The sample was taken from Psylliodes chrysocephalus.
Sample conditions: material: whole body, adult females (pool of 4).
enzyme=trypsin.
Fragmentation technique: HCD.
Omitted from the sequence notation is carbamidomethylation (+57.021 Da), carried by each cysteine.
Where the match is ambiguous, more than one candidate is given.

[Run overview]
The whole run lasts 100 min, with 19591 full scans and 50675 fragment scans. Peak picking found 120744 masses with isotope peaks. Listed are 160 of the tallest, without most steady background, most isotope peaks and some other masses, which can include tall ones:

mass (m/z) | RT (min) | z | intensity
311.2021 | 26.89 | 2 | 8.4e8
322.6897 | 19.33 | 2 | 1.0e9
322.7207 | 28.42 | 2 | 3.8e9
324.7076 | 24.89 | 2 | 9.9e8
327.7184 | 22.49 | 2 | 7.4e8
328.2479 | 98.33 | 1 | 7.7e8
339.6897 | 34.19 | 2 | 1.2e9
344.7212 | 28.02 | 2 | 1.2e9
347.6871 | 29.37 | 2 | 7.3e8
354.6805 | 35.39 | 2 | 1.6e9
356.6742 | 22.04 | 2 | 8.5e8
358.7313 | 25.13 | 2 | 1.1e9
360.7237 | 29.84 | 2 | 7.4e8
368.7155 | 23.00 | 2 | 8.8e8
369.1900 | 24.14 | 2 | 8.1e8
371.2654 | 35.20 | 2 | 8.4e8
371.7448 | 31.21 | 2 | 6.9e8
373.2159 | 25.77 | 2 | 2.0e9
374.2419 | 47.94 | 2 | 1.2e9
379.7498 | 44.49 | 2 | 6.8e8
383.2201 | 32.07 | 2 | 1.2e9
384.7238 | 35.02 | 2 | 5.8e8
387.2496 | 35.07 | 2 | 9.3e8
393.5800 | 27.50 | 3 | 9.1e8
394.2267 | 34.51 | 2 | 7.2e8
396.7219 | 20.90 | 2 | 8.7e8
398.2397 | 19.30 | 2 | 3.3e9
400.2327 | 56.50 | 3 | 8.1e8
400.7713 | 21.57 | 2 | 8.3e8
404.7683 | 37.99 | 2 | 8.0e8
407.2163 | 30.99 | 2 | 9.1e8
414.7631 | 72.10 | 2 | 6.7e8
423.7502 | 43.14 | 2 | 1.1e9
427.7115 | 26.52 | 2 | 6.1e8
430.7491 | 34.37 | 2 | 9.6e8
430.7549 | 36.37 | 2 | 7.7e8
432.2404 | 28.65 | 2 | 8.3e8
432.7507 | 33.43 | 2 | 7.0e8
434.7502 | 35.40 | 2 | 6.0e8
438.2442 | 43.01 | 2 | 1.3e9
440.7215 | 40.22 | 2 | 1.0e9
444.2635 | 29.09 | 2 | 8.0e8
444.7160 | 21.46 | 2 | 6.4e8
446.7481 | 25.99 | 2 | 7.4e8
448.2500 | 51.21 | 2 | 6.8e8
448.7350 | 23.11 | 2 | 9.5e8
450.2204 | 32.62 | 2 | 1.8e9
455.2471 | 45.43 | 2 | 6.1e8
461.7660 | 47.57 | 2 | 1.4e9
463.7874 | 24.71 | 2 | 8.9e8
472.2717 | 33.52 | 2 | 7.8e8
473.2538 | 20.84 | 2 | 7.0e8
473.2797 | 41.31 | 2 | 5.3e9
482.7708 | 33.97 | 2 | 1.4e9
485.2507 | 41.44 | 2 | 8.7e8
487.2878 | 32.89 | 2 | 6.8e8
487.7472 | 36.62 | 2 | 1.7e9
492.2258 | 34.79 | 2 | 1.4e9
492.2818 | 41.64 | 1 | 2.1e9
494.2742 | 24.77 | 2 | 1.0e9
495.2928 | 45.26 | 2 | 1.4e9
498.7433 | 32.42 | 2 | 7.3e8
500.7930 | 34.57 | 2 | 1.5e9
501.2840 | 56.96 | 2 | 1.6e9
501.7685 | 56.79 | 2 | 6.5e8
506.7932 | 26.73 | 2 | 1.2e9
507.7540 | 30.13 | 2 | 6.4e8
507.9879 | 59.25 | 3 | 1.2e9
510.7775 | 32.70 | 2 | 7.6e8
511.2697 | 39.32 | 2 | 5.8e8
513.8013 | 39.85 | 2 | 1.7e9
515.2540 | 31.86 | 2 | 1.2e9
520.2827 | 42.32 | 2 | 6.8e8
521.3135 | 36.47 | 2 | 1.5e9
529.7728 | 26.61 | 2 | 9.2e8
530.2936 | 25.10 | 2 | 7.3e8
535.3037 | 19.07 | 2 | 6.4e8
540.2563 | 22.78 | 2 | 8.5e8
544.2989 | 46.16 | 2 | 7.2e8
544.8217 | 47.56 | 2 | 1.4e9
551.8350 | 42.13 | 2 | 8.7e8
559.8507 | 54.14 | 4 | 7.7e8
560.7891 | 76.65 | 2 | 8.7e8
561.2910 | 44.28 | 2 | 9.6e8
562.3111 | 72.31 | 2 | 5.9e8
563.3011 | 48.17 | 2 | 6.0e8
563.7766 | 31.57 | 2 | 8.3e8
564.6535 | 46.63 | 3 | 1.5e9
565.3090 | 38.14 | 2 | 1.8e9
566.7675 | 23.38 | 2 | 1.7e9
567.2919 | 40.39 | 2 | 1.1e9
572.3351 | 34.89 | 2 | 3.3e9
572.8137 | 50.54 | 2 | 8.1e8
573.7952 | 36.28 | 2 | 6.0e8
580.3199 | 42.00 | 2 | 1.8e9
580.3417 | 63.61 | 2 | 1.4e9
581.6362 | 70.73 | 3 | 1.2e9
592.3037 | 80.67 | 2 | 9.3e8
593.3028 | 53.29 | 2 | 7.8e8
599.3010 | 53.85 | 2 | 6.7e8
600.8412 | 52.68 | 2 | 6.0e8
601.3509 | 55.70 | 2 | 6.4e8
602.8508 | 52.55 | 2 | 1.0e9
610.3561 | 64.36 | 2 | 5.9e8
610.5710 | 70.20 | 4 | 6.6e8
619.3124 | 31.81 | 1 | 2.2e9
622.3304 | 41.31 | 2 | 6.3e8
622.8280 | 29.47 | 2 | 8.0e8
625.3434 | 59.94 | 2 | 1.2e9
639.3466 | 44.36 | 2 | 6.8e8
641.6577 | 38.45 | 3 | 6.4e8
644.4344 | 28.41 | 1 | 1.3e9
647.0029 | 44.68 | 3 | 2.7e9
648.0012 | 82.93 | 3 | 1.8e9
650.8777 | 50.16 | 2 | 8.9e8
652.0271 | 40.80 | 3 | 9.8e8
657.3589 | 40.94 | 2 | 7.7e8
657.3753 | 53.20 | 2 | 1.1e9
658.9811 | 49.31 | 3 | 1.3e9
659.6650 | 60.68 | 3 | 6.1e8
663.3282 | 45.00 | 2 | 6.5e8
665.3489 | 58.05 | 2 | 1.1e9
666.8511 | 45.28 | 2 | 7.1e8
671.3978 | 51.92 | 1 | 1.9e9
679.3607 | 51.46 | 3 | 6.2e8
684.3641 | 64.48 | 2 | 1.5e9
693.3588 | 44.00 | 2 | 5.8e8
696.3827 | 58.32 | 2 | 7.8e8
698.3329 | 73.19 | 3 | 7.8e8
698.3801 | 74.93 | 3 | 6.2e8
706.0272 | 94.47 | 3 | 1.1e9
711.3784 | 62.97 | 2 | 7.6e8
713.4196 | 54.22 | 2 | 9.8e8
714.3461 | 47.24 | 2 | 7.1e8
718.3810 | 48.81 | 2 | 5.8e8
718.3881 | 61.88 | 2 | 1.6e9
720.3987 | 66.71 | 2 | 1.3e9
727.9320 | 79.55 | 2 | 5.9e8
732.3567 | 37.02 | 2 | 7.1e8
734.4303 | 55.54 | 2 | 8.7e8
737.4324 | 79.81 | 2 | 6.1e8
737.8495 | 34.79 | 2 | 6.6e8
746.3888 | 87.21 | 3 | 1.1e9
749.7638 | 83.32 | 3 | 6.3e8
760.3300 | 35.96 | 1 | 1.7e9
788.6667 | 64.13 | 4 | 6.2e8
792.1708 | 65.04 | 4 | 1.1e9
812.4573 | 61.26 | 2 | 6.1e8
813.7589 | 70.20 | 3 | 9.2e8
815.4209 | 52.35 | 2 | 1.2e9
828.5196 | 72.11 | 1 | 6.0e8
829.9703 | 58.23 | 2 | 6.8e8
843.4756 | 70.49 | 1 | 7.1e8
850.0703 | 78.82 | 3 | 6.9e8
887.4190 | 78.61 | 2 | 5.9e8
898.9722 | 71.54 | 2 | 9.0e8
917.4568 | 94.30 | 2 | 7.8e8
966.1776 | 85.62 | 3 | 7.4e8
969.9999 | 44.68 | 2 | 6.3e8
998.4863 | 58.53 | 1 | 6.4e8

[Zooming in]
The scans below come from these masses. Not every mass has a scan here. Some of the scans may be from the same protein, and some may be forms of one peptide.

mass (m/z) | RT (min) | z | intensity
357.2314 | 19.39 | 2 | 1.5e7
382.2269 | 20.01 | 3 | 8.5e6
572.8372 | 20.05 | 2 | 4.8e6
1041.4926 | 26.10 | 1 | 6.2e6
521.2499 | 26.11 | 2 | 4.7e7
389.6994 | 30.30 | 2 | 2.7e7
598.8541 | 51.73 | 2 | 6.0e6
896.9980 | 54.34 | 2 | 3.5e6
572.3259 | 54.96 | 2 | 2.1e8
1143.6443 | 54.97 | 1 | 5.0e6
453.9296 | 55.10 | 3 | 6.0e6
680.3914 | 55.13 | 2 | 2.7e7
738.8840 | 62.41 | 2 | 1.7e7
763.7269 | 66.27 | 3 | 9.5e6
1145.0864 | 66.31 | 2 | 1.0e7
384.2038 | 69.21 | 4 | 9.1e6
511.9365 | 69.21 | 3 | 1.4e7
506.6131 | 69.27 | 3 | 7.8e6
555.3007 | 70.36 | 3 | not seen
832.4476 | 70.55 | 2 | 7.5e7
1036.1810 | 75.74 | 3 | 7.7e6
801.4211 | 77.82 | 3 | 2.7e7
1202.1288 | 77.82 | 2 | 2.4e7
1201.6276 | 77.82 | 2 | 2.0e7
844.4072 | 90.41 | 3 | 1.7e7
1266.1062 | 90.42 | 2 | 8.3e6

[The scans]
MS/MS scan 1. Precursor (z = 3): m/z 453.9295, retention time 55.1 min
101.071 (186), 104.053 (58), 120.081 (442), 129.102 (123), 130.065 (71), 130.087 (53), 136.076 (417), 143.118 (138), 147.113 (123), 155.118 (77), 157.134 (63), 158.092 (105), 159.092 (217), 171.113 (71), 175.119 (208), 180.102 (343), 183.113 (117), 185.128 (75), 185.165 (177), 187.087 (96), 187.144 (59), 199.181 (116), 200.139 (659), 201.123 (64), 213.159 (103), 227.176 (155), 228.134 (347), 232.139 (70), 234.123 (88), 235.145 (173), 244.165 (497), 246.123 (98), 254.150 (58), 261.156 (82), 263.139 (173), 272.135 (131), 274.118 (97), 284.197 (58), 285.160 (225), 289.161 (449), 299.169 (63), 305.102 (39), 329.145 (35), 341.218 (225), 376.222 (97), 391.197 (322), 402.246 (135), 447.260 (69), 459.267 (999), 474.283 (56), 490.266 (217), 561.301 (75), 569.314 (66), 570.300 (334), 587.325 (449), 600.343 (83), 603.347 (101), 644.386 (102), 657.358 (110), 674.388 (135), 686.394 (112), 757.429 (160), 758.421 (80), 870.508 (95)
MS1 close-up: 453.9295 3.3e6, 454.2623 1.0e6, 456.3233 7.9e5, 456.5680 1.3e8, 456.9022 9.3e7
Hits:
- NLYVIAVQGIGGR | almost certain
Source protein: Large ribosomal subunit protein uL14 (PSYICH_LOCUS8605, A0A9P0D0Y4)
Peak labels:
ion	m/z
Imm-Q	101.07
Imm-Y	136.08
int. AV-CO	143.12
int. IA-CO	157.13
y1-NH3+	158.09
int. AV	171.11
y1+	175.12
int. IA	185.13
int. VI-CO	185.17
a2+	200.14
int. VI	213.16
b2+	228.13
y2+	232.14
int. YV-CO	235.15
int. YV	263.14
y3-NH3+	272.14
int. VIA	284.20
y3+	289.16
int. AVQ	299.17
int. LYV	376.22
b3+	391.20
y4+	402.25
int. YVIA	447.26
y5+	459.27
b4+	490.27
y6-NH3+	570.30
y6+	587.33
b5+	603.35
b6-NH3+	657.36
b6+	674.39
y7+	686.39
y8+	757.43
y9+	870.51

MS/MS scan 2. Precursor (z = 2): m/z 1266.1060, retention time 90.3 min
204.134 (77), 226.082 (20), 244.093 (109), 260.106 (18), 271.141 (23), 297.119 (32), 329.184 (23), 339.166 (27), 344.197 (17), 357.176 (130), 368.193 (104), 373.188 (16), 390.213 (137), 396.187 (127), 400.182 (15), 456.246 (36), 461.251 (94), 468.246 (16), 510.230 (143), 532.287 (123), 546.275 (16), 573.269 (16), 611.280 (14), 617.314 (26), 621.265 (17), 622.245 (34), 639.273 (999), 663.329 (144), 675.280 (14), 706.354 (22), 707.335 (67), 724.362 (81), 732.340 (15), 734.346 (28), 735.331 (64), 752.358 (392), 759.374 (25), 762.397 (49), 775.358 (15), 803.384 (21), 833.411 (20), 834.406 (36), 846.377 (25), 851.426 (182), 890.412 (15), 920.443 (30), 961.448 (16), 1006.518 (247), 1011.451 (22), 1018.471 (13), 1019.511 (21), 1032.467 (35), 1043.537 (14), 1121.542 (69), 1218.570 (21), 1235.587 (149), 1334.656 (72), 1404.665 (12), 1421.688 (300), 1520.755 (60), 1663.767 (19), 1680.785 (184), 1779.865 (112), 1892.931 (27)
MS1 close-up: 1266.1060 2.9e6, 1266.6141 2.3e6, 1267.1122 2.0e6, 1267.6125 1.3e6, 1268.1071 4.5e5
Hits:
- [-17.0265]-QQGVNEIVCVSVNDPFVMAAWGK | almost certain
Source protein: Peroxiredoxin-5 (PSYICH_LOCUS14510, A0A9P0D5G5)
Peak labels:
ion	m/z
y2+	204.13
int. NE-H2O	226.08
int. NE	244.09
int. VC	260.11
int. GVN	271.14
b3+	297.12
int. NEI-H2O	339.17
int. PFV	344.20
int. NEI	357.18
a4+	368.19
y3-NH3+	373.19
y3+	390.21
b4+	396.19
int. GVNE	400.18
int. VNEI	456.25
y4+	461.25
b5+	510.23
y5+	532.29
int. PFVMA	546.28
a6+	611.28
int. PFVMAA	617.31
b6-H2O+	621.27
b6-NH3+	622.25
b6+	639.27
y6+	663.33
a7+	724.36
b7-H2O+	734.35
b7-NH3+	735.33
b7+	752.36
y7+	762.40
b8-H2O+	833.41
b8-NH3+	834.41
b8+	851.43
y9+	1006.52
b9+	1011.45
y10+	1121.54
y11-NH3+	1218.57
y11+	1235.59
y12+	1334.66
y13-NH3+	1404.67
y13+	1421.69
y14+	1520.76
y15-NH3+	1663.77
y15+	1680.79
y16+	1779.87
y17+	1892.93

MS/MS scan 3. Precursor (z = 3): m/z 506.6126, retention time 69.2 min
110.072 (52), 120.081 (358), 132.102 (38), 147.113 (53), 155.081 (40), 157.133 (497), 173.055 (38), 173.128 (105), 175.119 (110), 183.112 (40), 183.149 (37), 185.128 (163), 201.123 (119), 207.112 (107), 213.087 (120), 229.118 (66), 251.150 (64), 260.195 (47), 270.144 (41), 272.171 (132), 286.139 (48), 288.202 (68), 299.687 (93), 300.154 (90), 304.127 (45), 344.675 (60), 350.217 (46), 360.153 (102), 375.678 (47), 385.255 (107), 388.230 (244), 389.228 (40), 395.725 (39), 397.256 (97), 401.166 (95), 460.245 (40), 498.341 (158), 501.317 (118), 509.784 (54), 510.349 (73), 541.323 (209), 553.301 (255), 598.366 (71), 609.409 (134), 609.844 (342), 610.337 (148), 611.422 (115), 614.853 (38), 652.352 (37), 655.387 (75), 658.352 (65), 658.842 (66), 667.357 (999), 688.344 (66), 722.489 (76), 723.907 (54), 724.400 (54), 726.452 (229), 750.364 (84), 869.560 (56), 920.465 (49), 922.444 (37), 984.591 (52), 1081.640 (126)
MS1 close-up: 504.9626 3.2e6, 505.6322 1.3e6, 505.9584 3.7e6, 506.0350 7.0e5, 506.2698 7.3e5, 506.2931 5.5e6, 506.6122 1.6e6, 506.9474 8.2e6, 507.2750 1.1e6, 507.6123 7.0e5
Hits:
- ALDLSVEIGPLGGVR and a sodium ion in place of a proton (+21.982 Da), position not fixed by the fragments | highly likely
Source protein: Peroxiredoxin-5 (PSYICH_LOCUS14510, A0A9P0D5G5)
Peak labels:
ion	m/z
int. GP	155.08
a2+	157.13
int. LS-CO	173.13
y1+	175.12
int. LS-H2O	183.11
b2+	185.13
int. LS	201.12
int. LD	229.12
y6++	299.69
b3+	300.15
y4+	388.23
y5+	501.32
y10++	509.78
y11++	553.30
y6+	598.37
y12++	609.84
y7+	655.39
y13-H2O++	658.35
y13-NH3++	658.84
y13++	667.36
b7+	750.36
b9+	920.47

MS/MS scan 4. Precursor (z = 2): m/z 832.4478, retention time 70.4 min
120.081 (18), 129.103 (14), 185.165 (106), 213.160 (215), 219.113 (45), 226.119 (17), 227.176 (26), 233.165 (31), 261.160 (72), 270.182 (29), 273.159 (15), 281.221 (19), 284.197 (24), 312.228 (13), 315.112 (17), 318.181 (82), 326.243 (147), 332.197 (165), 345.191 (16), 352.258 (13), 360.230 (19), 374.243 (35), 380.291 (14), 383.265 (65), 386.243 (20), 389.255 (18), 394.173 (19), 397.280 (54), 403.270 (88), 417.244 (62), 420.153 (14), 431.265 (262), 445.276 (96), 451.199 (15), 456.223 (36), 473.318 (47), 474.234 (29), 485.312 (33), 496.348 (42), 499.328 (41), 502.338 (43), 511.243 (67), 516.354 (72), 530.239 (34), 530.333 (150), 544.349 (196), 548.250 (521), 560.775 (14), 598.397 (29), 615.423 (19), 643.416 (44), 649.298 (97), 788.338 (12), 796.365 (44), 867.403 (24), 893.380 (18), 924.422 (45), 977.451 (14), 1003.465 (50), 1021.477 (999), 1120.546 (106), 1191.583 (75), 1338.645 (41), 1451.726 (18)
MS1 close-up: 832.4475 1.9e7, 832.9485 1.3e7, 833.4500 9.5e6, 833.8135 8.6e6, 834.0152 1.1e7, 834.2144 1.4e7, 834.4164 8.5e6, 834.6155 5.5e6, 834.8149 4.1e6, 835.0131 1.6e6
Hits:
- VILFAVPGAFTPGCSK | almost certain
Source protein: Peroxiredoxin-5 (PSYICH_LOCUS14510, A0A9P0D5G5)
Peak labels:
ion	m/z
Imm-F	120.08
y1-H2O+	129.10
a2+	185.17
b2+	213.16
int. FA	219.11
int. PGA	226.12
int. IL	227.18
int. LF-CO	233.17
int. LF	261.16
int. PGC	315.11
int. FAV	318.18
b3+	326.24
int. LFA	332.20
int. ILF	374.24
y3+	394.17
int. LFAV	431.27
y4+	451.20
int. PGAFT	474.23
y10++	511.24
a5+	516.35
y5-H2O+	530.24
b5+	544.35
y5+	548.25
y11++	560.78
a6+	615.42
b6+	643.42
y6+	649.30
y7+	796.37
y8+	867.40
y9+	924.42
y10-H2O+	1003.47
y10+	1021.48
y11+	1120.55
y12+	1191.58
y13+	1338.65
y14+	1451.73

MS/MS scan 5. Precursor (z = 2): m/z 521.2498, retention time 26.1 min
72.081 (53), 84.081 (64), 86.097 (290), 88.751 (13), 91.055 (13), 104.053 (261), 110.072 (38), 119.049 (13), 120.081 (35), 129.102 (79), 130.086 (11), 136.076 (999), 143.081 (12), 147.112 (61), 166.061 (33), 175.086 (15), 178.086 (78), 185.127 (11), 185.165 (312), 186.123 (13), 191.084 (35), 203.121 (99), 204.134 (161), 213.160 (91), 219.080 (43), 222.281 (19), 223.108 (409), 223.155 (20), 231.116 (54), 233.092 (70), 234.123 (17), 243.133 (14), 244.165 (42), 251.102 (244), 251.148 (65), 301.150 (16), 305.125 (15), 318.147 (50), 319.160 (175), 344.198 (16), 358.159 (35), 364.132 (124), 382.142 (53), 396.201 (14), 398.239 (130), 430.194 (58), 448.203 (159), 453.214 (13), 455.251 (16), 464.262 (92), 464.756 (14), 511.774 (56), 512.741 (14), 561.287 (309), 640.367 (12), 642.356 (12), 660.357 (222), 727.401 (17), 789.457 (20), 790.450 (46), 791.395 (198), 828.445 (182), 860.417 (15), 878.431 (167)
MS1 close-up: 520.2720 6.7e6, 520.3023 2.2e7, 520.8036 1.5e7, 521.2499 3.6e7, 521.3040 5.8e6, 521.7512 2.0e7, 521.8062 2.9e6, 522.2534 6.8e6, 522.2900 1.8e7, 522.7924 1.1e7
Hits:
- YSMVIEDGK | almost certain
Source protein: Peroxiredoxin-5 (PSYICH_LOCUS14510, A0A9P0D5G5)
Peak labels:
ion	m/z
Imm-V	72.08
Imm-K-NH3	84.08
Imm-L/I	86.10
Imm-M	104.05
y1-H2O+	129.10
y1-NH3+	130.09
Imm-Y	136.08
y1+	147.11
int. VI-CO	185.17
y2-H2O+	186.12
int. SM-CO	191.08
int. MV-CO	203.12
y2+	204.13
int. VI	213.16
int. SM	219.08
a2+	223.11
int. MV	231.12
b2-H2O+	233.09
int. IE	243.13
b2+	251.10
y3-H2O+	301.15
int. SMV	318.15
y3+	319.16
int. MVI	344.20
int. IED	358.16
b3-H2O+	364.13
b3+	382.14
y7++	396.20
y4-H2O+	430.19
y4+	448.20
prec-NH3++	512.74
y5+	561.29
y6+	660.36
y7+	791.40
y8-H2O+	860.42
y8+	878.43

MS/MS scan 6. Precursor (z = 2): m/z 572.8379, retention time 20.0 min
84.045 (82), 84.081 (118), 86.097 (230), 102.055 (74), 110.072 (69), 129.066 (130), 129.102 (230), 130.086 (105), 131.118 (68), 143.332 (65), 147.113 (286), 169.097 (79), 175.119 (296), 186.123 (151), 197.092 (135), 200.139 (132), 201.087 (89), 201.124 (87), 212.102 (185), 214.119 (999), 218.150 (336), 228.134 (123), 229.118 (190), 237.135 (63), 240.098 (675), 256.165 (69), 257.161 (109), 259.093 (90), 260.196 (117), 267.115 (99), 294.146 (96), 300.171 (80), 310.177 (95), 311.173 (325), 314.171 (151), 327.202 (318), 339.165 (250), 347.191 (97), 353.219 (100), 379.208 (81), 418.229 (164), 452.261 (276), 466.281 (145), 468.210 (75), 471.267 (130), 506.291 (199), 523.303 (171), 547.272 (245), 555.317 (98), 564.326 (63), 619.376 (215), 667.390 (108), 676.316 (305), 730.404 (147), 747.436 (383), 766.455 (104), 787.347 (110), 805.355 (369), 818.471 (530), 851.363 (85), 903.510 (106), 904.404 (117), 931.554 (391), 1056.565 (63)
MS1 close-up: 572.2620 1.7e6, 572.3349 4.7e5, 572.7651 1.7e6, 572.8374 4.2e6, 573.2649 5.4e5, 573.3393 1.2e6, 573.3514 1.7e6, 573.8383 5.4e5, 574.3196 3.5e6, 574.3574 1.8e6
Hits:
- VNLAQLSSGKK | almost certain
Source protein: Peroxiredoxin-5 (PSYICH_LOCUS14510, A0A9P0D5G5)
Peak labels:
ion	m/z
Imm-Q-NH3	84.05
Imm-K-NH3	84.08
Imm-L/I	86.10
y1-H2O+	129.10
y1-NH3+	130.09
y1+	147.11
a2+	186.12
b2-NH3+	197.09
b2+	214.12
b3-NH3+	310.18
b3+	327.20
y9++	466.28
y5+	506.29
y10++	523.30
prec-NH3++	564.33
y6+	619.38
y7-NH3+	730.40
y7+	747.44
y8+	818.47
y9+	931.55

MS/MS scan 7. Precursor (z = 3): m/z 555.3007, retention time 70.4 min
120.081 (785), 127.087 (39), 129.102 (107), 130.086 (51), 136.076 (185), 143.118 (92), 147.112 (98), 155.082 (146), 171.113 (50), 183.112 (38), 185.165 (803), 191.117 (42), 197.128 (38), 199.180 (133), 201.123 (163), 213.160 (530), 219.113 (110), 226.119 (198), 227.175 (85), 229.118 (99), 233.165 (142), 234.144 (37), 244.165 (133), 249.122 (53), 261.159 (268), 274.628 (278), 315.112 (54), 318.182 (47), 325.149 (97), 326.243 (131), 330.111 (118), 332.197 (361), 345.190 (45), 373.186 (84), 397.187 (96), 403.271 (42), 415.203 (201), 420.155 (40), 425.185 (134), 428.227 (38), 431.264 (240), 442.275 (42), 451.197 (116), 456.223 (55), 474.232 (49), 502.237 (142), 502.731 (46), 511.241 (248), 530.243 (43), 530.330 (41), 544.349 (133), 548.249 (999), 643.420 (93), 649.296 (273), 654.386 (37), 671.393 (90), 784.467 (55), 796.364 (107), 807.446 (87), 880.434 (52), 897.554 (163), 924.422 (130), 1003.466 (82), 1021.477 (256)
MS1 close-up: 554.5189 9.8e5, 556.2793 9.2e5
The same neutral mass as scan 4, at another charge and at about the same time. Shared peaks include that scan's b6+, y4+, y5+, y6+, y7+, y9+, y10+ and y10++.
Hits:
- VILFAVPGAFTPGCSK | almost certain
Source protein: Peroxiredoxin-5 (PSYICH_LOCUS14510, A0A9P0D5G5)
Peak labels:
ion	m/z
Imm-F	120.08
int. PG-CO	127.09
y1-H2O+	129.10
y1-NH3+	130.09
int. AV-CO	143.12
y1+	147.11
int. PG	155.08
int. AV	171.11
a2+	185.17
int. FA-CO	191.12
int. VP	197.13
int. IL-CO	199.18
b2+	213.16
int. FA	219.11
int. PGA	226.12
int. IL	227.18
int. LF-CO	233.17
y2+	234.14
int. FT	249.12
int. LF	261.16
y5++	274.63
int. PGC	315.11
int. FAV	318.18
y6++	325.15
b3+	326.24
int. LFA	332.20
int. PGAF	373.19
int. LFAV	431.26
y4+	451.20
int. PGAFT	474.23
y10-H2O++	502.24
y10-NH3++	502.73
y10++	511.24
y5-H2O+	530.24
b5+	544.35
y5+	548.25
b6+	643.42
y6+	649.30
y7+	796.36
y9+	924.42
y10-H2O+	1003.47
y10+	1021.48

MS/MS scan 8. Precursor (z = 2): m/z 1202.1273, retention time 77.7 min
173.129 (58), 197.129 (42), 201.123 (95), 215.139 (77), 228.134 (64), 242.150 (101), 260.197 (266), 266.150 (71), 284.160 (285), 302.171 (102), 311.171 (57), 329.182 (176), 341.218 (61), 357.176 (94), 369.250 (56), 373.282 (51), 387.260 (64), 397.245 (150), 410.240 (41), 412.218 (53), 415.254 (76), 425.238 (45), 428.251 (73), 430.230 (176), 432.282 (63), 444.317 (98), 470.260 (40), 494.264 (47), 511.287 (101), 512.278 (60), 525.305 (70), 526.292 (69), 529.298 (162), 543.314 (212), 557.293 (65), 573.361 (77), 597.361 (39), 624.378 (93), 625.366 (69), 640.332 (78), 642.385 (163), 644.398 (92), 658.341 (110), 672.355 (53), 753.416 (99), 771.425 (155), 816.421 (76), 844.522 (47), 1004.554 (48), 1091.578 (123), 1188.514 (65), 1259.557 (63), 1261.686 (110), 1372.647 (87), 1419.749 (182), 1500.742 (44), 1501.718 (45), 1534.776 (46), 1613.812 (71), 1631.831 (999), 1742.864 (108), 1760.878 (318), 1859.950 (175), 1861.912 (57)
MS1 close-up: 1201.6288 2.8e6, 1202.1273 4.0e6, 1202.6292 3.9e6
Hits:
- ITSLQVEPDGTGLSCSLAEAIKL isolated at M+1 | almost certain
Source protein: Peroxiredoxin-5 (PSYICH_LOCUS14510, A0A9P0D5G5)
Peak labels:
ion	m/z
int. SL-CO	173.13
b2-H2O+	197.13
int. SL	201.12
b2+	215.14
int. QV	228.13
int. LQ	242.15
y2+	260.20
b3-H2O+	284.16
b3+	302.17
int. SLQ-H2O	311.17
int. SLQ	329.18
int. LQV	341.22
int. QVE	357.18
y3+	373.28
a4+	387.26
b4-H2O+	397.25
b4+	415.25
int. SLQV	428.25
int. TSLQ	430.23
y4+	444.32
int. LQVE	470.26
b5-H2O+	525.31
b5-NH3+	526.29
b5+	543.31
y5+	573.36
b6-H2O+	624.38
b6+	642.39
y6+	644.40
b7-H2O+	753.42
b7+	771.43
y16++	816.42
y8+	844.52
y9+	1004.55
y10+	1091.58
y12+	1261.69
y14+	1419.75
y15+	1534.78
y16-H2O+	1613.81
y16+	1631.83
y17-H2O+	1742.86
y17+	1760.88
y18+	1859.95

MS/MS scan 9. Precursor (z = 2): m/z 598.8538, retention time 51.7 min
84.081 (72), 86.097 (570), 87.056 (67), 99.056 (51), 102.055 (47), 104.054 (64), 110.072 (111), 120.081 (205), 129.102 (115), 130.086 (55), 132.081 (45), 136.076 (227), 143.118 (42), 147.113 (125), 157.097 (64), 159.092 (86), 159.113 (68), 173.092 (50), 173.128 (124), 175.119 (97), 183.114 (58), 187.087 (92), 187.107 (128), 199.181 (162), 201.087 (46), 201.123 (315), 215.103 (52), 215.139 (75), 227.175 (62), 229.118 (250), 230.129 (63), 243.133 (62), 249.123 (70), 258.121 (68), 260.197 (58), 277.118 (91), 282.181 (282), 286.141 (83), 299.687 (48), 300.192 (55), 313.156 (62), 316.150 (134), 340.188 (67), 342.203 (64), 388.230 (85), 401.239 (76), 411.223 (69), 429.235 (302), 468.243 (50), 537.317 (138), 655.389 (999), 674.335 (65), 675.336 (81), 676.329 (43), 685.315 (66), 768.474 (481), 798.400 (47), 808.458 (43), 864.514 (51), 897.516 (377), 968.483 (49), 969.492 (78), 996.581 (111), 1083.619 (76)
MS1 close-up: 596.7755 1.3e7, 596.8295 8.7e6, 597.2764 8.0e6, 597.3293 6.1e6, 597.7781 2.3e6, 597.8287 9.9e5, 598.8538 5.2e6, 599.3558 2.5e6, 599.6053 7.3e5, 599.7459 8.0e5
Against scan 3, this peptide measures about 321.12 Da lighter. Recurring here: that scan's y1+, y4+, y6++ and y7+. Shifted by that mass: that scan's b7+ to 429.24 (b4+ here).
Hits:
- LSVEIGPLGGVR | almost certain
Source protein: Peroxiredoxin-5 (PSYICH_LOCUS14510, A0A9P0D5G5)
Peak labels:
ion	m/z
Imm-L/I	86.10
Imm-E	102.06
int. GV-CO	129.10
int. GV	157.10
int. SV-CO	159.11
a2+	173.13
y1+	175.12
b2-H2O+	183.11
int. SV	187.11
b2+	201.12
int. EI-CO	215.14
int. VE	229.12
int. EI	243.13
b3-H2O+	282.18
y6++	299.69
b3+	300.19
int. SVE	316.15
int. VEI	342.20
y4+	388.23
a4+	401.24
b4-H2O+	411.22
b4+	429.24
y7+	655.39
y8+	768.47
y9+	897.52
y10+	996.58
y11+	1083.62

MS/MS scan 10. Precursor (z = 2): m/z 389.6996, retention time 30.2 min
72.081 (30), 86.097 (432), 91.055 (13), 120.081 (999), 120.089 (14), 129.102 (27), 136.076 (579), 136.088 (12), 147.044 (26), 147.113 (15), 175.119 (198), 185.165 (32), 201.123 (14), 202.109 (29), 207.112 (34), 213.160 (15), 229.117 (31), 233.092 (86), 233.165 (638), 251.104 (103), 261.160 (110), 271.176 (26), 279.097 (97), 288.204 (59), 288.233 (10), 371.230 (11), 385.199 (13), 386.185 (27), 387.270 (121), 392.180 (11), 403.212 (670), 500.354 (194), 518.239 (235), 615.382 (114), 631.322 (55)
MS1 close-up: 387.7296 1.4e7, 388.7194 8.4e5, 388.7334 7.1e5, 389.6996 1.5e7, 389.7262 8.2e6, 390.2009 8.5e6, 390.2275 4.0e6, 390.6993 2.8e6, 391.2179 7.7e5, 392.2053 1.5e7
Hits: not identified

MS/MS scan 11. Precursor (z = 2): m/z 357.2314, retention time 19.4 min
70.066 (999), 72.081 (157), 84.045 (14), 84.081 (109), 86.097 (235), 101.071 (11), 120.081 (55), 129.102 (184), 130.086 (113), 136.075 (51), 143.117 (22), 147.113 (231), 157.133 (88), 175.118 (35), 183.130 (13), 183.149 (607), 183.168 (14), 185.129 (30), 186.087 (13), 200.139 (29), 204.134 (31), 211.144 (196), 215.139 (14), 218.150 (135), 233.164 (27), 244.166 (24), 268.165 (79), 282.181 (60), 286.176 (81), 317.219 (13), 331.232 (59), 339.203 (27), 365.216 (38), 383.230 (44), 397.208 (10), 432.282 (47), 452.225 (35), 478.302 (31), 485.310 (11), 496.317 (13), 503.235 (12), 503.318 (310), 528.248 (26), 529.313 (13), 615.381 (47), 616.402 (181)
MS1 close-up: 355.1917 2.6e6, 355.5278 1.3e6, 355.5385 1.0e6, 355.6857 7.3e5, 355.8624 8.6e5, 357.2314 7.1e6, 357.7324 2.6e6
Hits:
- PLATLAK | almost certain
Source protein: Peroxiredoxin-5 (PSYICH_LOCUS14510, A0A9P0D5G5)
Peak labels:
ion	m/z
Imm-P	70.07
Imm-K-NH3	84.08
Imm-L/I	86.10
y1-H2O+	129.10
y1-NH3+	130.09
y1+	147.11
int. LA-CO	157.13
a2+	183.15
int. LA	185.13
y2-H2O+	200.14
b2+	211.14
int. TL	215.14
y2+	218.15
int. LAT-H2O	268.17
b3+	282.18
int. LAT	286.18
y3+	331.23
b4-H2O+	365.22
b4+	383.23
y4+	432.28
b5-H2O+	478.30
y5-H2O+	485.31
b5+	496.32
y5+	503.32
y6+	616.40

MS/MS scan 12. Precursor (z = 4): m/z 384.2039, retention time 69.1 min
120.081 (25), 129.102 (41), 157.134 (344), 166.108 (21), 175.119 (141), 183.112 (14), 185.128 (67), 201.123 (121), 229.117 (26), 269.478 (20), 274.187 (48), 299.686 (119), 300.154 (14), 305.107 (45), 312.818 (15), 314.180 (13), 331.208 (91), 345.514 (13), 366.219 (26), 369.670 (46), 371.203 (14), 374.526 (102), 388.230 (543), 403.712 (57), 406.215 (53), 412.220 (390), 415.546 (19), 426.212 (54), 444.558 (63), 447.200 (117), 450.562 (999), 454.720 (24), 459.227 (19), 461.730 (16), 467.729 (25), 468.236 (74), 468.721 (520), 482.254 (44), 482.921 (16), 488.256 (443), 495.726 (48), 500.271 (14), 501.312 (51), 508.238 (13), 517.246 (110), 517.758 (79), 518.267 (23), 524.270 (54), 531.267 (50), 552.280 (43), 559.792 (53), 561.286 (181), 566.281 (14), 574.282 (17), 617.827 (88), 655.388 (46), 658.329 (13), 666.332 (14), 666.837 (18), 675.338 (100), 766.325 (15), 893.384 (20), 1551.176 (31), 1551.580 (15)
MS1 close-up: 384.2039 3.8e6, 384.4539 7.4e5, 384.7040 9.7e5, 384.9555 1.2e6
Compared with scan 3, this peptide measures about 15.97 Da heavier. Shared peaks include scan 3's b2+, b3+, y1+, y4+, y5+, y6++ and y7+. Moved by the same mass, divided by the ion's charge: that scan's b7+ to 766.33, y11++ to 561.29, y12++ to 617.83, y13++ to 675.34.
Hits:
- ALDLSVEIGPLGGVR with a calcium ion in place of two protons (+37.947 Da); the site is not settled | highly likely
Source protein: Peroxiredoxin-5 (PSYICH_LOCUS14510, A0A9P0D5G5)
Peak labels:
ion	m/z
a2+	157.13
y3++	166.11
y1+	175.12
b2+	185.13
y2+	274.19
y6++	299.69
b3+	300.15
y3-NH3+	314.18
y3+	331.21
y4-NH3+	371.20
y4+	388.23
y9-H2O++	459.23
y9++	468.24
b5+	500.27
y5+	501.31
y11-H2O++	552.28
y11++	561.29
y12++	617.83
y7+	655.39
y13-H2O++	666.33
y13-H2O++ 13C	666.84
y13++	675.34
b7+	766.33

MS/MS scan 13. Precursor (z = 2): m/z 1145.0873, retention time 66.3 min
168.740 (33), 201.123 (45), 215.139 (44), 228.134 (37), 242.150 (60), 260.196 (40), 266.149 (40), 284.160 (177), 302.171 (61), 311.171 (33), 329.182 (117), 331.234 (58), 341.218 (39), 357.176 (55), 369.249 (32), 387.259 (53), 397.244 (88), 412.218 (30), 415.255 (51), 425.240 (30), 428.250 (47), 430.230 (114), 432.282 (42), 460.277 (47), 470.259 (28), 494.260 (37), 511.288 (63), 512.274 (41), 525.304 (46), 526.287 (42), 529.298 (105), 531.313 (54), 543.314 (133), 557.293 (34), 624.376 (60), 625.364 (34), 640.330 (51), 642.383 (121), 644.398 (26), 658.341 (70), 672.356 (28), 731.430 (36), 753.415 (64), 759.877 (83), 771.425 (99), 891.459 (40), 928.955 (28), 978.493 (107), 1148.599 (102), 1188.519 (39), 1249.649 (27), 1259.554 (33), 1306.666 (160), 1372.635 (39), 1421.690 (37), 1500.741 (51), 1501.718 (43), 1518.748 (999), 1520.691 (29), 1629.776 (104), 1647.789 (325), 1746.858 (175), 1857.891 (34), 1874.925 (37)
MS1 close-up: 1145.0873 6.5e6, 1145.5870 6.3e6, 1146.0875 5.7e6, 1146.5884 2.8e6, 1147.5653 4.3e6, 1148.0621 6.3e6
Hits:
- ITSLQVEPDGTGLSCSLAEAIK | almost certain
Source protein: Peroxiredoxin-5 (PSYICH_LOCUS14510, A0A9P0D5G5)
Peak labels:
ion	m/z
int. SL	201.12
b2+	215.14
int. QV	228.13
int. LQ	242.15
y2+	260.20
b3-H2O+	284.16
b3+	302.17
int. SLQ-H2O	311.17
int. SLQ	329.18
y3+	331.23
int. LQV	341.22
int. QVE	357.18
a4+	387.26
b4-H2O+	397.24
b4+	415.26
int. SLQV	428.25
int. TSLQ	430.23
y4+	460.28
int. LQVE	470.26
b5-H2O+	525.30
b5-NH3+	526.29
y5+	531.31
b5+	543.31
b6-H2O+	624.38
b6+	642.38
y6+	644.40
y7+	731.43
b7-H2O+	753.42
y15++	759.88
b7+	771.43
y8+	891.46
y18-H2O++	928.96
y9+	978.49
y11+	1148.60
y12+	1249.65
y13+	1306.67
y14+	1421.69
y15-H2O+	1500.74
y15-NH3+	1501.72
y15+	1518.75
y16-H2O+	1629.78
y16+	1647.79
y17+	1746.86
y18-NH3+	1857.89
y18+	1874.93

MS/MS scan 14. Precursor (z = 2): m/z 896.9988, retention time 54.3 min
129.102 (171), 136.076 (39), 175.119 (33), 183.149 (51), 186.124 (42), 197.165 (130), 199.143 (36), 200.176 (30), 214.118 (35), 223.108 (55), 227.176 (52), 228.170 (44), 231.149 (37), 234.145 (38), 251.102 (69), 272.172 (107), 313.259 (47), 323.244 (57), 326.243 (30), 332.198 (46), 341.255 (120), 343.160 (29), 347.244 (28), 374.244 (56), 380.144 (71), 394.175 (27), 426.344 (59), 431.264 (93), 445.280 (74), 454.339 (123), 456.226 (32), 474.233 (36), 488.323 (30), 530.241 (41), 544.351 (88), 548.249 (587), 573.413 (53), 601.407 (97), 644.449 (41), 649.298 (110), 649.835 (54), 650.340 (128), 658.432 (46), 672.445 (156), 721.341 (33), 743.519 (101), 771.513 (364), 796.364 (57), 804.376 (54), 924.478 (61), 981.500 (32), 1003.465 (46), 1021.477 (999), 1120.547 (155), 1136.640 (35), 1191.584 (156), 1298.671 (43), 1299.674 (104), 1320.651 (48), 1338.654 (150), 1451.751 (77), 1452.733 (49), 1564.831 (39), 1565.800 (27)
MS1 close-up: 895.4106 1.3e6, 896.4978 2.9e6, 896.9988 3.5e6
Hits:
- KVILFAVPGAFTPGCSK isolated at M+1 | almost certain
Source protein: Peroxiredoxin-5 (PSYICH_LOCUS14510, A0A9P0D5G5)
Peak labels:
ion	m/z
y1-H2O+	129.10
a2+	200.18
int. IL	227.18
b2+	228.17
y2+	234.15
a3+	313.26
b3-H2O+	323.24
int. VIL	326.24
int. LFA	332.20
b3+	341.26
int. ILF	374.24
y3+	394.18
a4+	426.34
int. LFAV	431.26
int. ILFA	445.28
b4+	454.34
int. PGAFT	474.23
y5-H2O+	530.24
y5+	548.25
a5+	573.41
b5+	601.41
a6+	644.45
y6+	649.30
b6+	672.45
a7+	743.52
b7+	771.51
y7+	796.36
y10-H2O+	1003.47
y10+	1021.48
y11+	1120.55
y12+	1191.58
y13-H2O+	1320.65
y13+	1338.65
y15+	1564.83

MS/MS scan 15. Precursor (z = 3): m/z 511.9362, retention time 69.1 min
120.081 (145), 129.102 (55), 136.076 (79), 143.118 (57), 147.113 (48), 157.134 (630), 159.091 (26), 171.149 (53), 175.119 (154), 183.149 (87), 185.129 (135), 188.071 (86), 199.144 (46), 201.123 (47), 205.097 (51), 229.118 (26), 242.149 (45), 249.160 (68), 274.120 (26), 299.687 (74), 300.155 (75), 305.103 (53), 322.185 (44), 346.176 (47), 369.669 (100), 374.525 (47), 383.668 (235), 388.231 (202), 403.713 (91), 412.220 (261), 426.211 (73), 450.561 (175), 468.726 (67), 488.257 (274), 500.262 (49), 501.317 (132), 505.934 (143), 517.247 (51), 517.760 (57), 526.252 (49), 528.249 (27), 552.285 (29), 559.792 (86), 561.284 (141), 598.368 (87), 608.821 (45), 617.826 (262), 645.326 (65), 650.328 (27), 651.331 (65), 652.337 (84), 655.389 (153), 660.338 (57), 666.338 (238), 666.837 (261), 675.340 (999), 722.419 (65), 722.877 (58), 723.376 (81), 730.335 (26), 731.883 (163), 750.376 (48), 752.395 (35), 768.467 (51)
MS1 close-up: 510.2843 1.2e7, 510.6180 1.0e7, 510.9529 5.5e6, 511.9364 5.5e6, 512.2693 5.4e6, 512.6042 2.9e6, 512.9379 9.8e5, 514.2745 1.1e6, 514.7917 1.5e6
Same neutral mass as scan 12, at another charge and at about the same time. Recurring here: that scan's y1+, y4+, y5+, y6++, y7+, y11++, y12++ and y13++.
Hits:
- ALDLSVEIGPLGGVR + a calcium ion in place of two protons (+37.947 Da) (site open) | highly likely
Source protein: Peroxiredoxin-5 (PSYICH_LOCUS14510, A0A9P0D5G5)
Peak labels:
ion	m/z
a2+	157.13
y1+	175.12
b2+	185.13
int. LS	201.12
int. LD	229.12
y6++	299.69
b3+	300.16
y4+	388.23
y12+++	412.22
y13+++	450.56
y14+++	488.26
y5+	501.32
prec-H2O+++	505.93
y11-H2O++	552.29
y11++	561.28
y6+	598.37
y12-H2O++	608.82
y12++	617.83
y7+	655.39
y13-H2O++	666.34
y13-H2O++ 13C	666.84
y13++	675.34
y14-H2O++	722.88
y14-NH3++	723.38
y14++	731.88
y8+	768.47

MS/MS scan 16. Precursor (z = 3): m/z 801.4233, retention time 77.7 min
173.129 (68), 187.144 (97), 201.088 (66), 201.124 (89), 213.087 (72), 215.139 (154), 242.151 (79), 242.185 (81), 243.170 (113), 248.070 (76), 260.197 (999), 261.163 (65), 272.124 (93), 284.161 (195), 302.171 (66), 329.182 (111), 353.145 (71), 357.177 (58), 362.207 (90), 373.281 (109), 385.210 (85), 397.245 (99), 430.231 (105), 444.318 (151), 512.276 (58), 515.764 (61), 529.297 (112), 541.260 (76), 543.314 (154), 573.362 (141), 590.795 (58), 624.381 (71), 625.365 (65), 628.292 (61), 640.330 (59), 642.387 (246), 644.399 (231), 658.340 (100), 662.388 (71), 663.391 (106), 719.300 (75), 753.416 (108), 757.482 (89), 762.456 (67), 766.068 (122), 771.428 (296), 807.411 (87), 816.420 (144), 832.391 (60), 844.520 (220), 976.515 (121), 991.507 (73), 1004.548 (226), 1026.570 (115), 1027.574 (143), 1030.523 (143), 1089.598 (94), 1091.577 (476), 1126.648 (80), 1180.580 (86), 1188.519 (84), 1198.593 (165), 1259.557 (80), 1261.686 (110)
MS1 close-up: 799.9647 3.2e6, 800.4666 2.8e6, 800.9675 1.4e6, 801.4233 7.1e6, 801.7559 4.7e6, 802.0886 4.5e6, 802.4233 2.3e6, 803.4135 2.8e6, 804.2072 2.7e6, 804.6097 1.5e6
Compared with scan 13, the neutral mass is about 113.09 Da heavier. The peaks in common include that scan's b2+, b3+, b5+, b6+ and b7+. Shifted by that mass: that scan's y2+ to 373.28 (y3+ here), y3+ to 444.32 (y4+ here), y4+ to 573.36 (y5+ here), y5+ to 644.40 (y6+ here), y6+ to 757.48 (y7+ here).
Hits:
- ITSLQVEPDGTGLSCSLAEAIKL | almost certain
Source protein: Peroxiredoxin-5 (PSYICH_LOCUS14510, A0A9P0D5G5)
Peak labels:
ion	m/z
int. SL-CO	173.13
y3++	187.14
int. AE	201.09
int. SL	201.12
int. PD	213.09
b2+	215.14
int. LQ	242.15
y2-H2O+	242.19
y2-NH3+	243.17
int. SC	248.07
y2+	260.20
int. AEA	272.12
b3-H2O+	284.16
b3+	302.17
int. SLQ	329.18
int. QVE	357.18
y3+	373.28
int. LAEA	385.21
b4-H2O+	397.25
int. TSLQ	430.23
y4+	444.32
int. PDGTGL	541.26
b5+	543.31
y5+	573.36
b6+	642.39
y6+	644.40
b7-H2O+	753.42
y7+	757.48
b7+	771.43
y16-H2O++	807.41
y16++	816.42
y8+	844.52
y9+	1004.55
y10+	1091.58
b12-H2O+	1180.58
b12+	1198.59
y12+	1261.69

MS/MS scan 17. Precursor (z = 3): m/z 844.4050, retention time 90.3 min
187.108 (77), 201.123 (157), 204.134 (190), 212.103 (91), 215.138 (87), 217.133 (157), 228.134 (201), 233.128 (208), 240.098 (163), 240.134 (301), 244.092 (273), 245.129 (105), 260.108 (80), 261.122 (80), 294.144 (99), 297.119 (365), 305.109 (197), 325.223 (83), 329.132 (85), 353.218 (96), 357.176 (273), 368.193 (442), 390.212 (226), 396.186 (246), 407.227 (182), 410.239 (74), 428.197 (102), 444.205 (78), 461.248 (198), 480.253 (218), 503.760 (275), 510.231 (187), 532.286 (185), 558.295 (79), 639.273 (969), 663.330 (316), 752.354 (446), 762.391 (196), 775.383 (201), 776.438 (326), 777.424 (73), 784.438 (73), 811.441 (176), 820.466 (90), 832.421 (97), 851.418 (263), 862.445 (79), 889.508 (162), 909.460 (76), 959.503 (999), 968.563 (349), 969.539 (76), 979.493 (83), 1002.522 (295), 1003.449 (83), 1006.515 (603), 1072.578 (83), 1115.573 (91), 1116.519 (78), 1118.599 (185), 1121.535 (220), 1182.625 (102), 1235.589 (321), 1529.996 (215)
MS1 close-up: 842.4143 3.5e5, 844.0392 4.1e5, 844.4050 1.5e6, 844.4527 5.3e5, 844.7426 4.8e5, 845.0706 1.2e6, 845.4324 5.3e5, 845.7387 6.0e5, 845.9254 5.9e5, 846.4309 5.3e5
The same neutral mass as scan 2, in a different charge state and at about the same time. Recurring here: that scan's y3+, y4+, y5+, y6+, y7+, y9+, y10+ and y11+.
Hits:
- [-17.0265]-QQGVNEIVCVSVNDPFVMAAWGK | almost certain
Source protein: Peroxiredoxin-5 (PSYICH_LOCUS14510, A0A9P0D5G5)
Peak labels:
ion	m/z
y2-NH3+	187.11
y2+	204.13
a2+	212.10
int. PF-CO	217.13
b2+	240.10
int. NE	244.09
int. PF	245.13
int. VC	260.11
b3+	297.12
int. NEI	357.18
a4+	368.19
y3+	390.21
b4+	396.19
y4+	461.25
y9++	503.76
b5+	510.23
y5+	532.29
b6+	639.27
y6+	663.33
b7+	752.35
y7+	762.39
b8+	851.42
y8+	909.46
y9+	1006.52
y10+	1121.54
y11+	1235.59

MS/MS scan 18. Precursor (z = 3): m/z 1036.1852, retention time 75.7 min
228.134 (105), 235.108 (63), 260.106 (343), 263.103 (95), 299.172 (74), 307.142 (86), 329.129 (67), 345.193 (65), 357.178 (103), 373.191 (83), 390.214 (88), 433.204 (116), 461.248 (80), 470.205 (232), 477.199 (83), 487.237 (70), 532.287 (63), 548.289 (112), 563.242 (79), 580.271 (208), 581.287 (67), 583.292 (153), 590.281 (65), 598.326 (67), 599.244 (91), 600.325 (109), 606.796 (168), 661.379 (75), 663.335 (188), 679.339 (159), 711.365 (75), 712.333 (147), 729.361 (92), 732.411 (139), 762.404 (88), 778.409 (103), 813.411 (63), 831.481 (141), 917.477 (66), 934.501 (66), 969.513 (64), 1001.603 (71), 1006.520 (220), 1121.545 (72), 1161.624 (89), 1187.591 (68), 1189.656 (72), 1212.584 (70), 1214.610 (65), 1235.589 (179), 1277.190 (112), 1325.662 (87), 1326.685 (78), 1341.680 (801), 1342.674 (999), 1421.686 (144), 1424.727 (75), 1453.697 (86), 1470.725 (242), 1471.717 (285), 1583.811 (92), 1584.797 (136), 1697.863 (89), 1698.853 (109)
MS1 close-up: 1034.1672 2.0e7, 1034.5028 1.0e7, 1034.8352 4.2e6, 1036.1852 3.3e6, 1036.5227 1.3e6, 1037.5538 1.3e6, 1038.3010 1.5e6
Hits:
- ADELKQQGVNEIVCVSVNDPFVMAAWGK isolated at M+2 | almost certain
Source protein: Peroxiredoxin-5 (PSYICH_LOCUS14510, A0A9P0D5G5)
Peak labels:
ion	m/z
int. NEI	357.18
y3-NH3+	373.19
y3+	390.21
y4+	461.25
y5+	532.29
b11++	606.80
y6+	663.34
y7+	762.40
b7+	813.41
y9+	1006.52
y10+	1121.55
b11+	1212.58
y11+	1235.59
b12+	1325.66
y13+	1421.69
b13+	1424.73

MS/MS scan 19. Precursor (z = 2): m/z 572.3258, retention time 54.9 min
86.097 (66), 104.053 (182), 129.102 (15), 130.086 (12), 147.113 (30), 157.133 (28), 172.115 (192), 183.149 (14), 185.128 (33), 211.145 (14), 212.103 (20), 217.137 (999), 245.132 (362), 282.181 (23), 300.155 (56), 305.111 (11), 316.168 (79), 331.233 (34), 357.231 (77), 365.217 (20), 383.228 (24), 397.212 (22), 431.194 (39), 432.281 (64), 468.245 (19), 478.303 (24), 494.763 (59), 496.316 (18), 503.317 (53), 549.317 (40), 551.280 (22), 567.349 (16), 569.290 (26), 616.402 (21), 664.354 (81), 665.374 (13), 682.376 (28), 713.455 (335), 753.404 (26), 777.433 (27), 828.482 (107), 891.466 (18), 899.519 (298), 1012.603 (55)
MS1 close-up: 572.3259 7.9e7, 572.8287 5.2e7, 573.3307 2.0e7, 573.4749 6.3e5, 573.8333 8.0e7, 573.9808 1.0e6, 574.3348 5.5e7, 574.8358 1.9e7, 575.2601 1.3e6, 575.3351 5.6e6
Relative to scan 11, the neutral mass is about 430.19 Da heavier. Recurring here: that scan's y1+, y3+, y4+, y5+ and y6+.
Hits:
- MLADPLATLAK | almost certain
Source protein: Peroxiredoxin-5 (PSYICH_LOCUS14510, A0A9P0D5G5)
Peak labels:
ion	m/z
Imm-L/I	86.10
Imm-M	104.05
y1-H2O+	129.10
y1-NH3+	130.09
y1+	147.11
int. LA-CO	157.13
int. PL-CO	183.15
int. LA	185.13
int. PL	211.15
a2+	217.14
b2+	245.13
int. PLA	282.18
int. LAD	300.16
b3+	316.17
y3+	331.23
y7++	357.23
int. PLAT	383.23
b4+	431.19
y4+	432.28
int. PLATL	496.32
y5+	503.32
int. PLATLA	567.35
y6+	616.40
y7+	713.46
y8+	828.48
y9+	899.52
y10+	1012.60

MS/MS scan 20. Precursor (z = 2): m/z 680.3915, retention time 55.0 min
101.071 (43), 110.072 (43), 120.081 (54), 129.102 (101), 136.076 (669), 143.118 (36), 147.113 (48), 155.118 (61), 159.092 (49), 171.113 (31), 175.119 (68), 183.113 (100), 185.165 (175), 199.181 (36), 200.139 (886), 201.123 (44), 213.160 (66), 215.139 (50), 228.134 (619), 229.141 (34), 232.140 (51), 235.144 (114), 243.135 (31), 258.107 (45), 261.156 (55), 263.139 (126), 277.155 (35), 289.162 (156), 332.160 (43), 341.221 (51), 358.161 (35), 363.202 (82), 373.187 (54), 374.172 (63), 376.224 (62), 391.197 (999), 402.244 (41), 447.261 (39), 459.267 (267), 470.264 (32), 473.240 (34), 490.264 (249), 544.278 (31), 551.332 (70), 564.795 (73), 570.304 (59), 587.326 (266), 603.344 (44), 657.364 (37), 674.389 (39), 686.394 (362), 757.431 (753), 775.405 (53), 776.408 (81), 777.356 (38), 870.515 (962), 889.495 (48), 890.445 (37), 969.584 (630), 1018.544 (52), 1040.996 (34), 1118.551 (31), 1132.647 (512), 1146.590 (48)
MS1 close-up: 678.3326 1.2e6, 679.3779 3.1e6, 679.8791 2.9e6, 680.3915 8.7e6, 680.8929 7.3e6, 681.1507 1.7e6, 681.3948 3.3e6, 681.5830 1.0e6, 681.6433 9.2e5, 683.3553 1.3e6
Same neutral mass as scan 1, at another charge and at about the same time. The peaks in common include that scan's y2+, y3+, y4+, y5+, y6+, y7+, y8+ and y9+.
Hits:
- NLYVIAVQGIGGR | almost certain
Source protein: Large ribosomal subunit protein uL14 (PSYICH_LOCUS8605, A0A9P0D0Y4)
Peak labels:
ion	m/z
Imm-Q	101.07
Imm-Y	136.08
int. AV-CO	143.12
int. AV	171.11
y1+	175.12
int. VI-CO	185.17
a2+	200.14
int. VI	213.16
b2+	228.13
y2+	232.14
int. YV-CO	235.14
int. YV	263.14
int. LY	277.16
y3+	289.16
a3+	363.20
b3-H2O+	373.19
b3-NH3+	374.17
int. LYV	376.22
b3+	391.20
y4+	402.24
int. YVIA	447.26
y5+	459.27
b4-NH3+	473.24
b4+	490.26
y6-NH3+	570.30
y6+	587.33
b5+	603.34
b6-NH3+	657.36
b6+	674.39
y7+	686.39
y8+	757.43
y9+	870.52
y10+	969.58
y11+	1132.65

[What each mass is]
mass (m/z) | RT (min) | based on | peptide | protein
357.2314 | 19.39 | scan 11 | PLATLAK | Peroxiredoxin-5 (A0A9P0D5G5)
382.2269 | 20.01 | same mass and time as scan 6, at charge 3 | VNLAQLSSGKK | Peroxiredoxin-5 (A0A9P0D5G5)
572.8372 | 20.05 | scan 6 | VNLAQLSSGKK | Peroxiredoxin-5 (A0A9P0D5G5)
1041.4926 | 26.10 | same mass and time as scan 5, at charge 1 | YSMVIEDGK | Peroxiredoxin-5 (A0A9P0D5G5)
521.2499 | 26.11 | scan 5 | YSMVIEDGK | Peroxiredoxin-5 (A0A9P0D5G5)
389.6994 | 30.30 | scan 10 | unknown | -
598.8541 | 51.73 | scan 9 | LSVEIGPLGGVR | Peroxiredoxin-5 (A0A9P0D5G5)
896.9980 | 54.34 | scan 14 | KVILFAVPGAFTPGCSK isolated at M+1 | Peroxiredoxin-5 (A0A9P0D5G5)
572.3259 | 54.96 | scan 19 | MLADPLATLAK | Peroxiredoxin-5 (A0A9P0D5G5)
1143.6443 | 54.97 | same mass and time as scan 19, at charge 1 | MLADPLATLAK | Peroxiredoxin-5 (A0A9P0D5G5)
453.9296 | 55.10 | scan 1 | NLYVIAVQGIGGR | Large ribosomal subunit protein uL14 (A0A9P0D0Y4)
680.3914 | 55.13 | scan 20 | NLYVIAVQGIGGR | Large ribosomal subunit protein uL14 (A0A9P0D0Y4)
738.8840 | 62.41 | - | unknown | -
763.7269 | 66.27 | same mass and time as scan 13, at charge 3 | ITSLQVEPDGTGLSCSLAEAIK | Peroxiredoxin-5 (A0A9P0D5G5)
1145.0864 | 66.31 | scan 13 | ITSLQVEPDGTGLSCSLAEAIK | Peroxiredoxin-5 (A0A9P0D5G5)
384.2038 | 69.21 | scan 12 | ALDLSVEIGPLGGVR with a calcium ion in place of two protons (+37.947 Da) (unlocalised) | Peroxiredoxin-5 (A0A9P0D5G5)
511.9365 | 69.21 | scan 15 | ALDLSVEIGPLGGVR + a calcium ion in place of two protons (+37.947 Da) (site open) | Peroxiredoxin-5 (A0A9P0D5G5)
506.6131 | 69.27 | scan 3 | ALDLSVEIGPLGGVR and a sodium ion in place of a proton (+21.982 Da), position not fixed by the fragments | Peroxiredoxin-5 (A0A9P0D5G5)
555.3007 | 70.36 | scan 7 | VILFAVPGAFTPGCSK | Peroxiredoxin-5 (A0A9P0D5G5)
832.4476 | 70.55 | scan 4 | VILFAVPGAFTPGCSK | Peroxiredoxin-5 (A0A9P0D5G5)
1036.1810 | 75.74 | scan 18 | ADELKQQGVNEIVCVSVNDPFVMAAWGK isolated at M+2 | Peroxiredoxin-5 (A0A9P0D5G5)
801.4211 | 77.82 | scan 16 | ITSLQVEPDGTGLSCSLAEAIKL | Peroxiredoxin-5 (A0A9P0D5G5)
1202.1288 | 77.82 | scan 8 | ITSLQVEPDGTGLSCSLAEAIKL isolated at M+1 | Peroxiredoxin-5 (A0A9P0D5G5)
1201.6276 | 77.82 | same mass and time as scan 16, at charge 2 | ITSLQVEPDGTGLSCSLAEAIKL | Peroxiredoxin-5 (A0A9P0D5G5)
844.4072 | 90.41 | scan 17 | [-17.0265]-QQGVNEIVCVSVNDPFVMAAWGK | Peroxiredoxin-5 (A0A9P0D5G5)
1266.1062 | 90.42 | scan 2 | [-17.0265]-QQGVNEIVCVSVNDPFVMAAWGK | Peroxiredoxin-5 (A0A9P0D5G5)

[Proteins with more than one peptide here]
- Scans 2, 3, 4, 5, 6, 7, 8, 9, 11, 12, 13, 14, 15, 16, 17, 18 and 19: 12 peptides of Peroxiredoxin-5 (PSYICH_LOCUS14510, A0A9P0D5G5). These scans cover residues 54-80, 90-117, 127-152 and 156-187 of its 187 residues.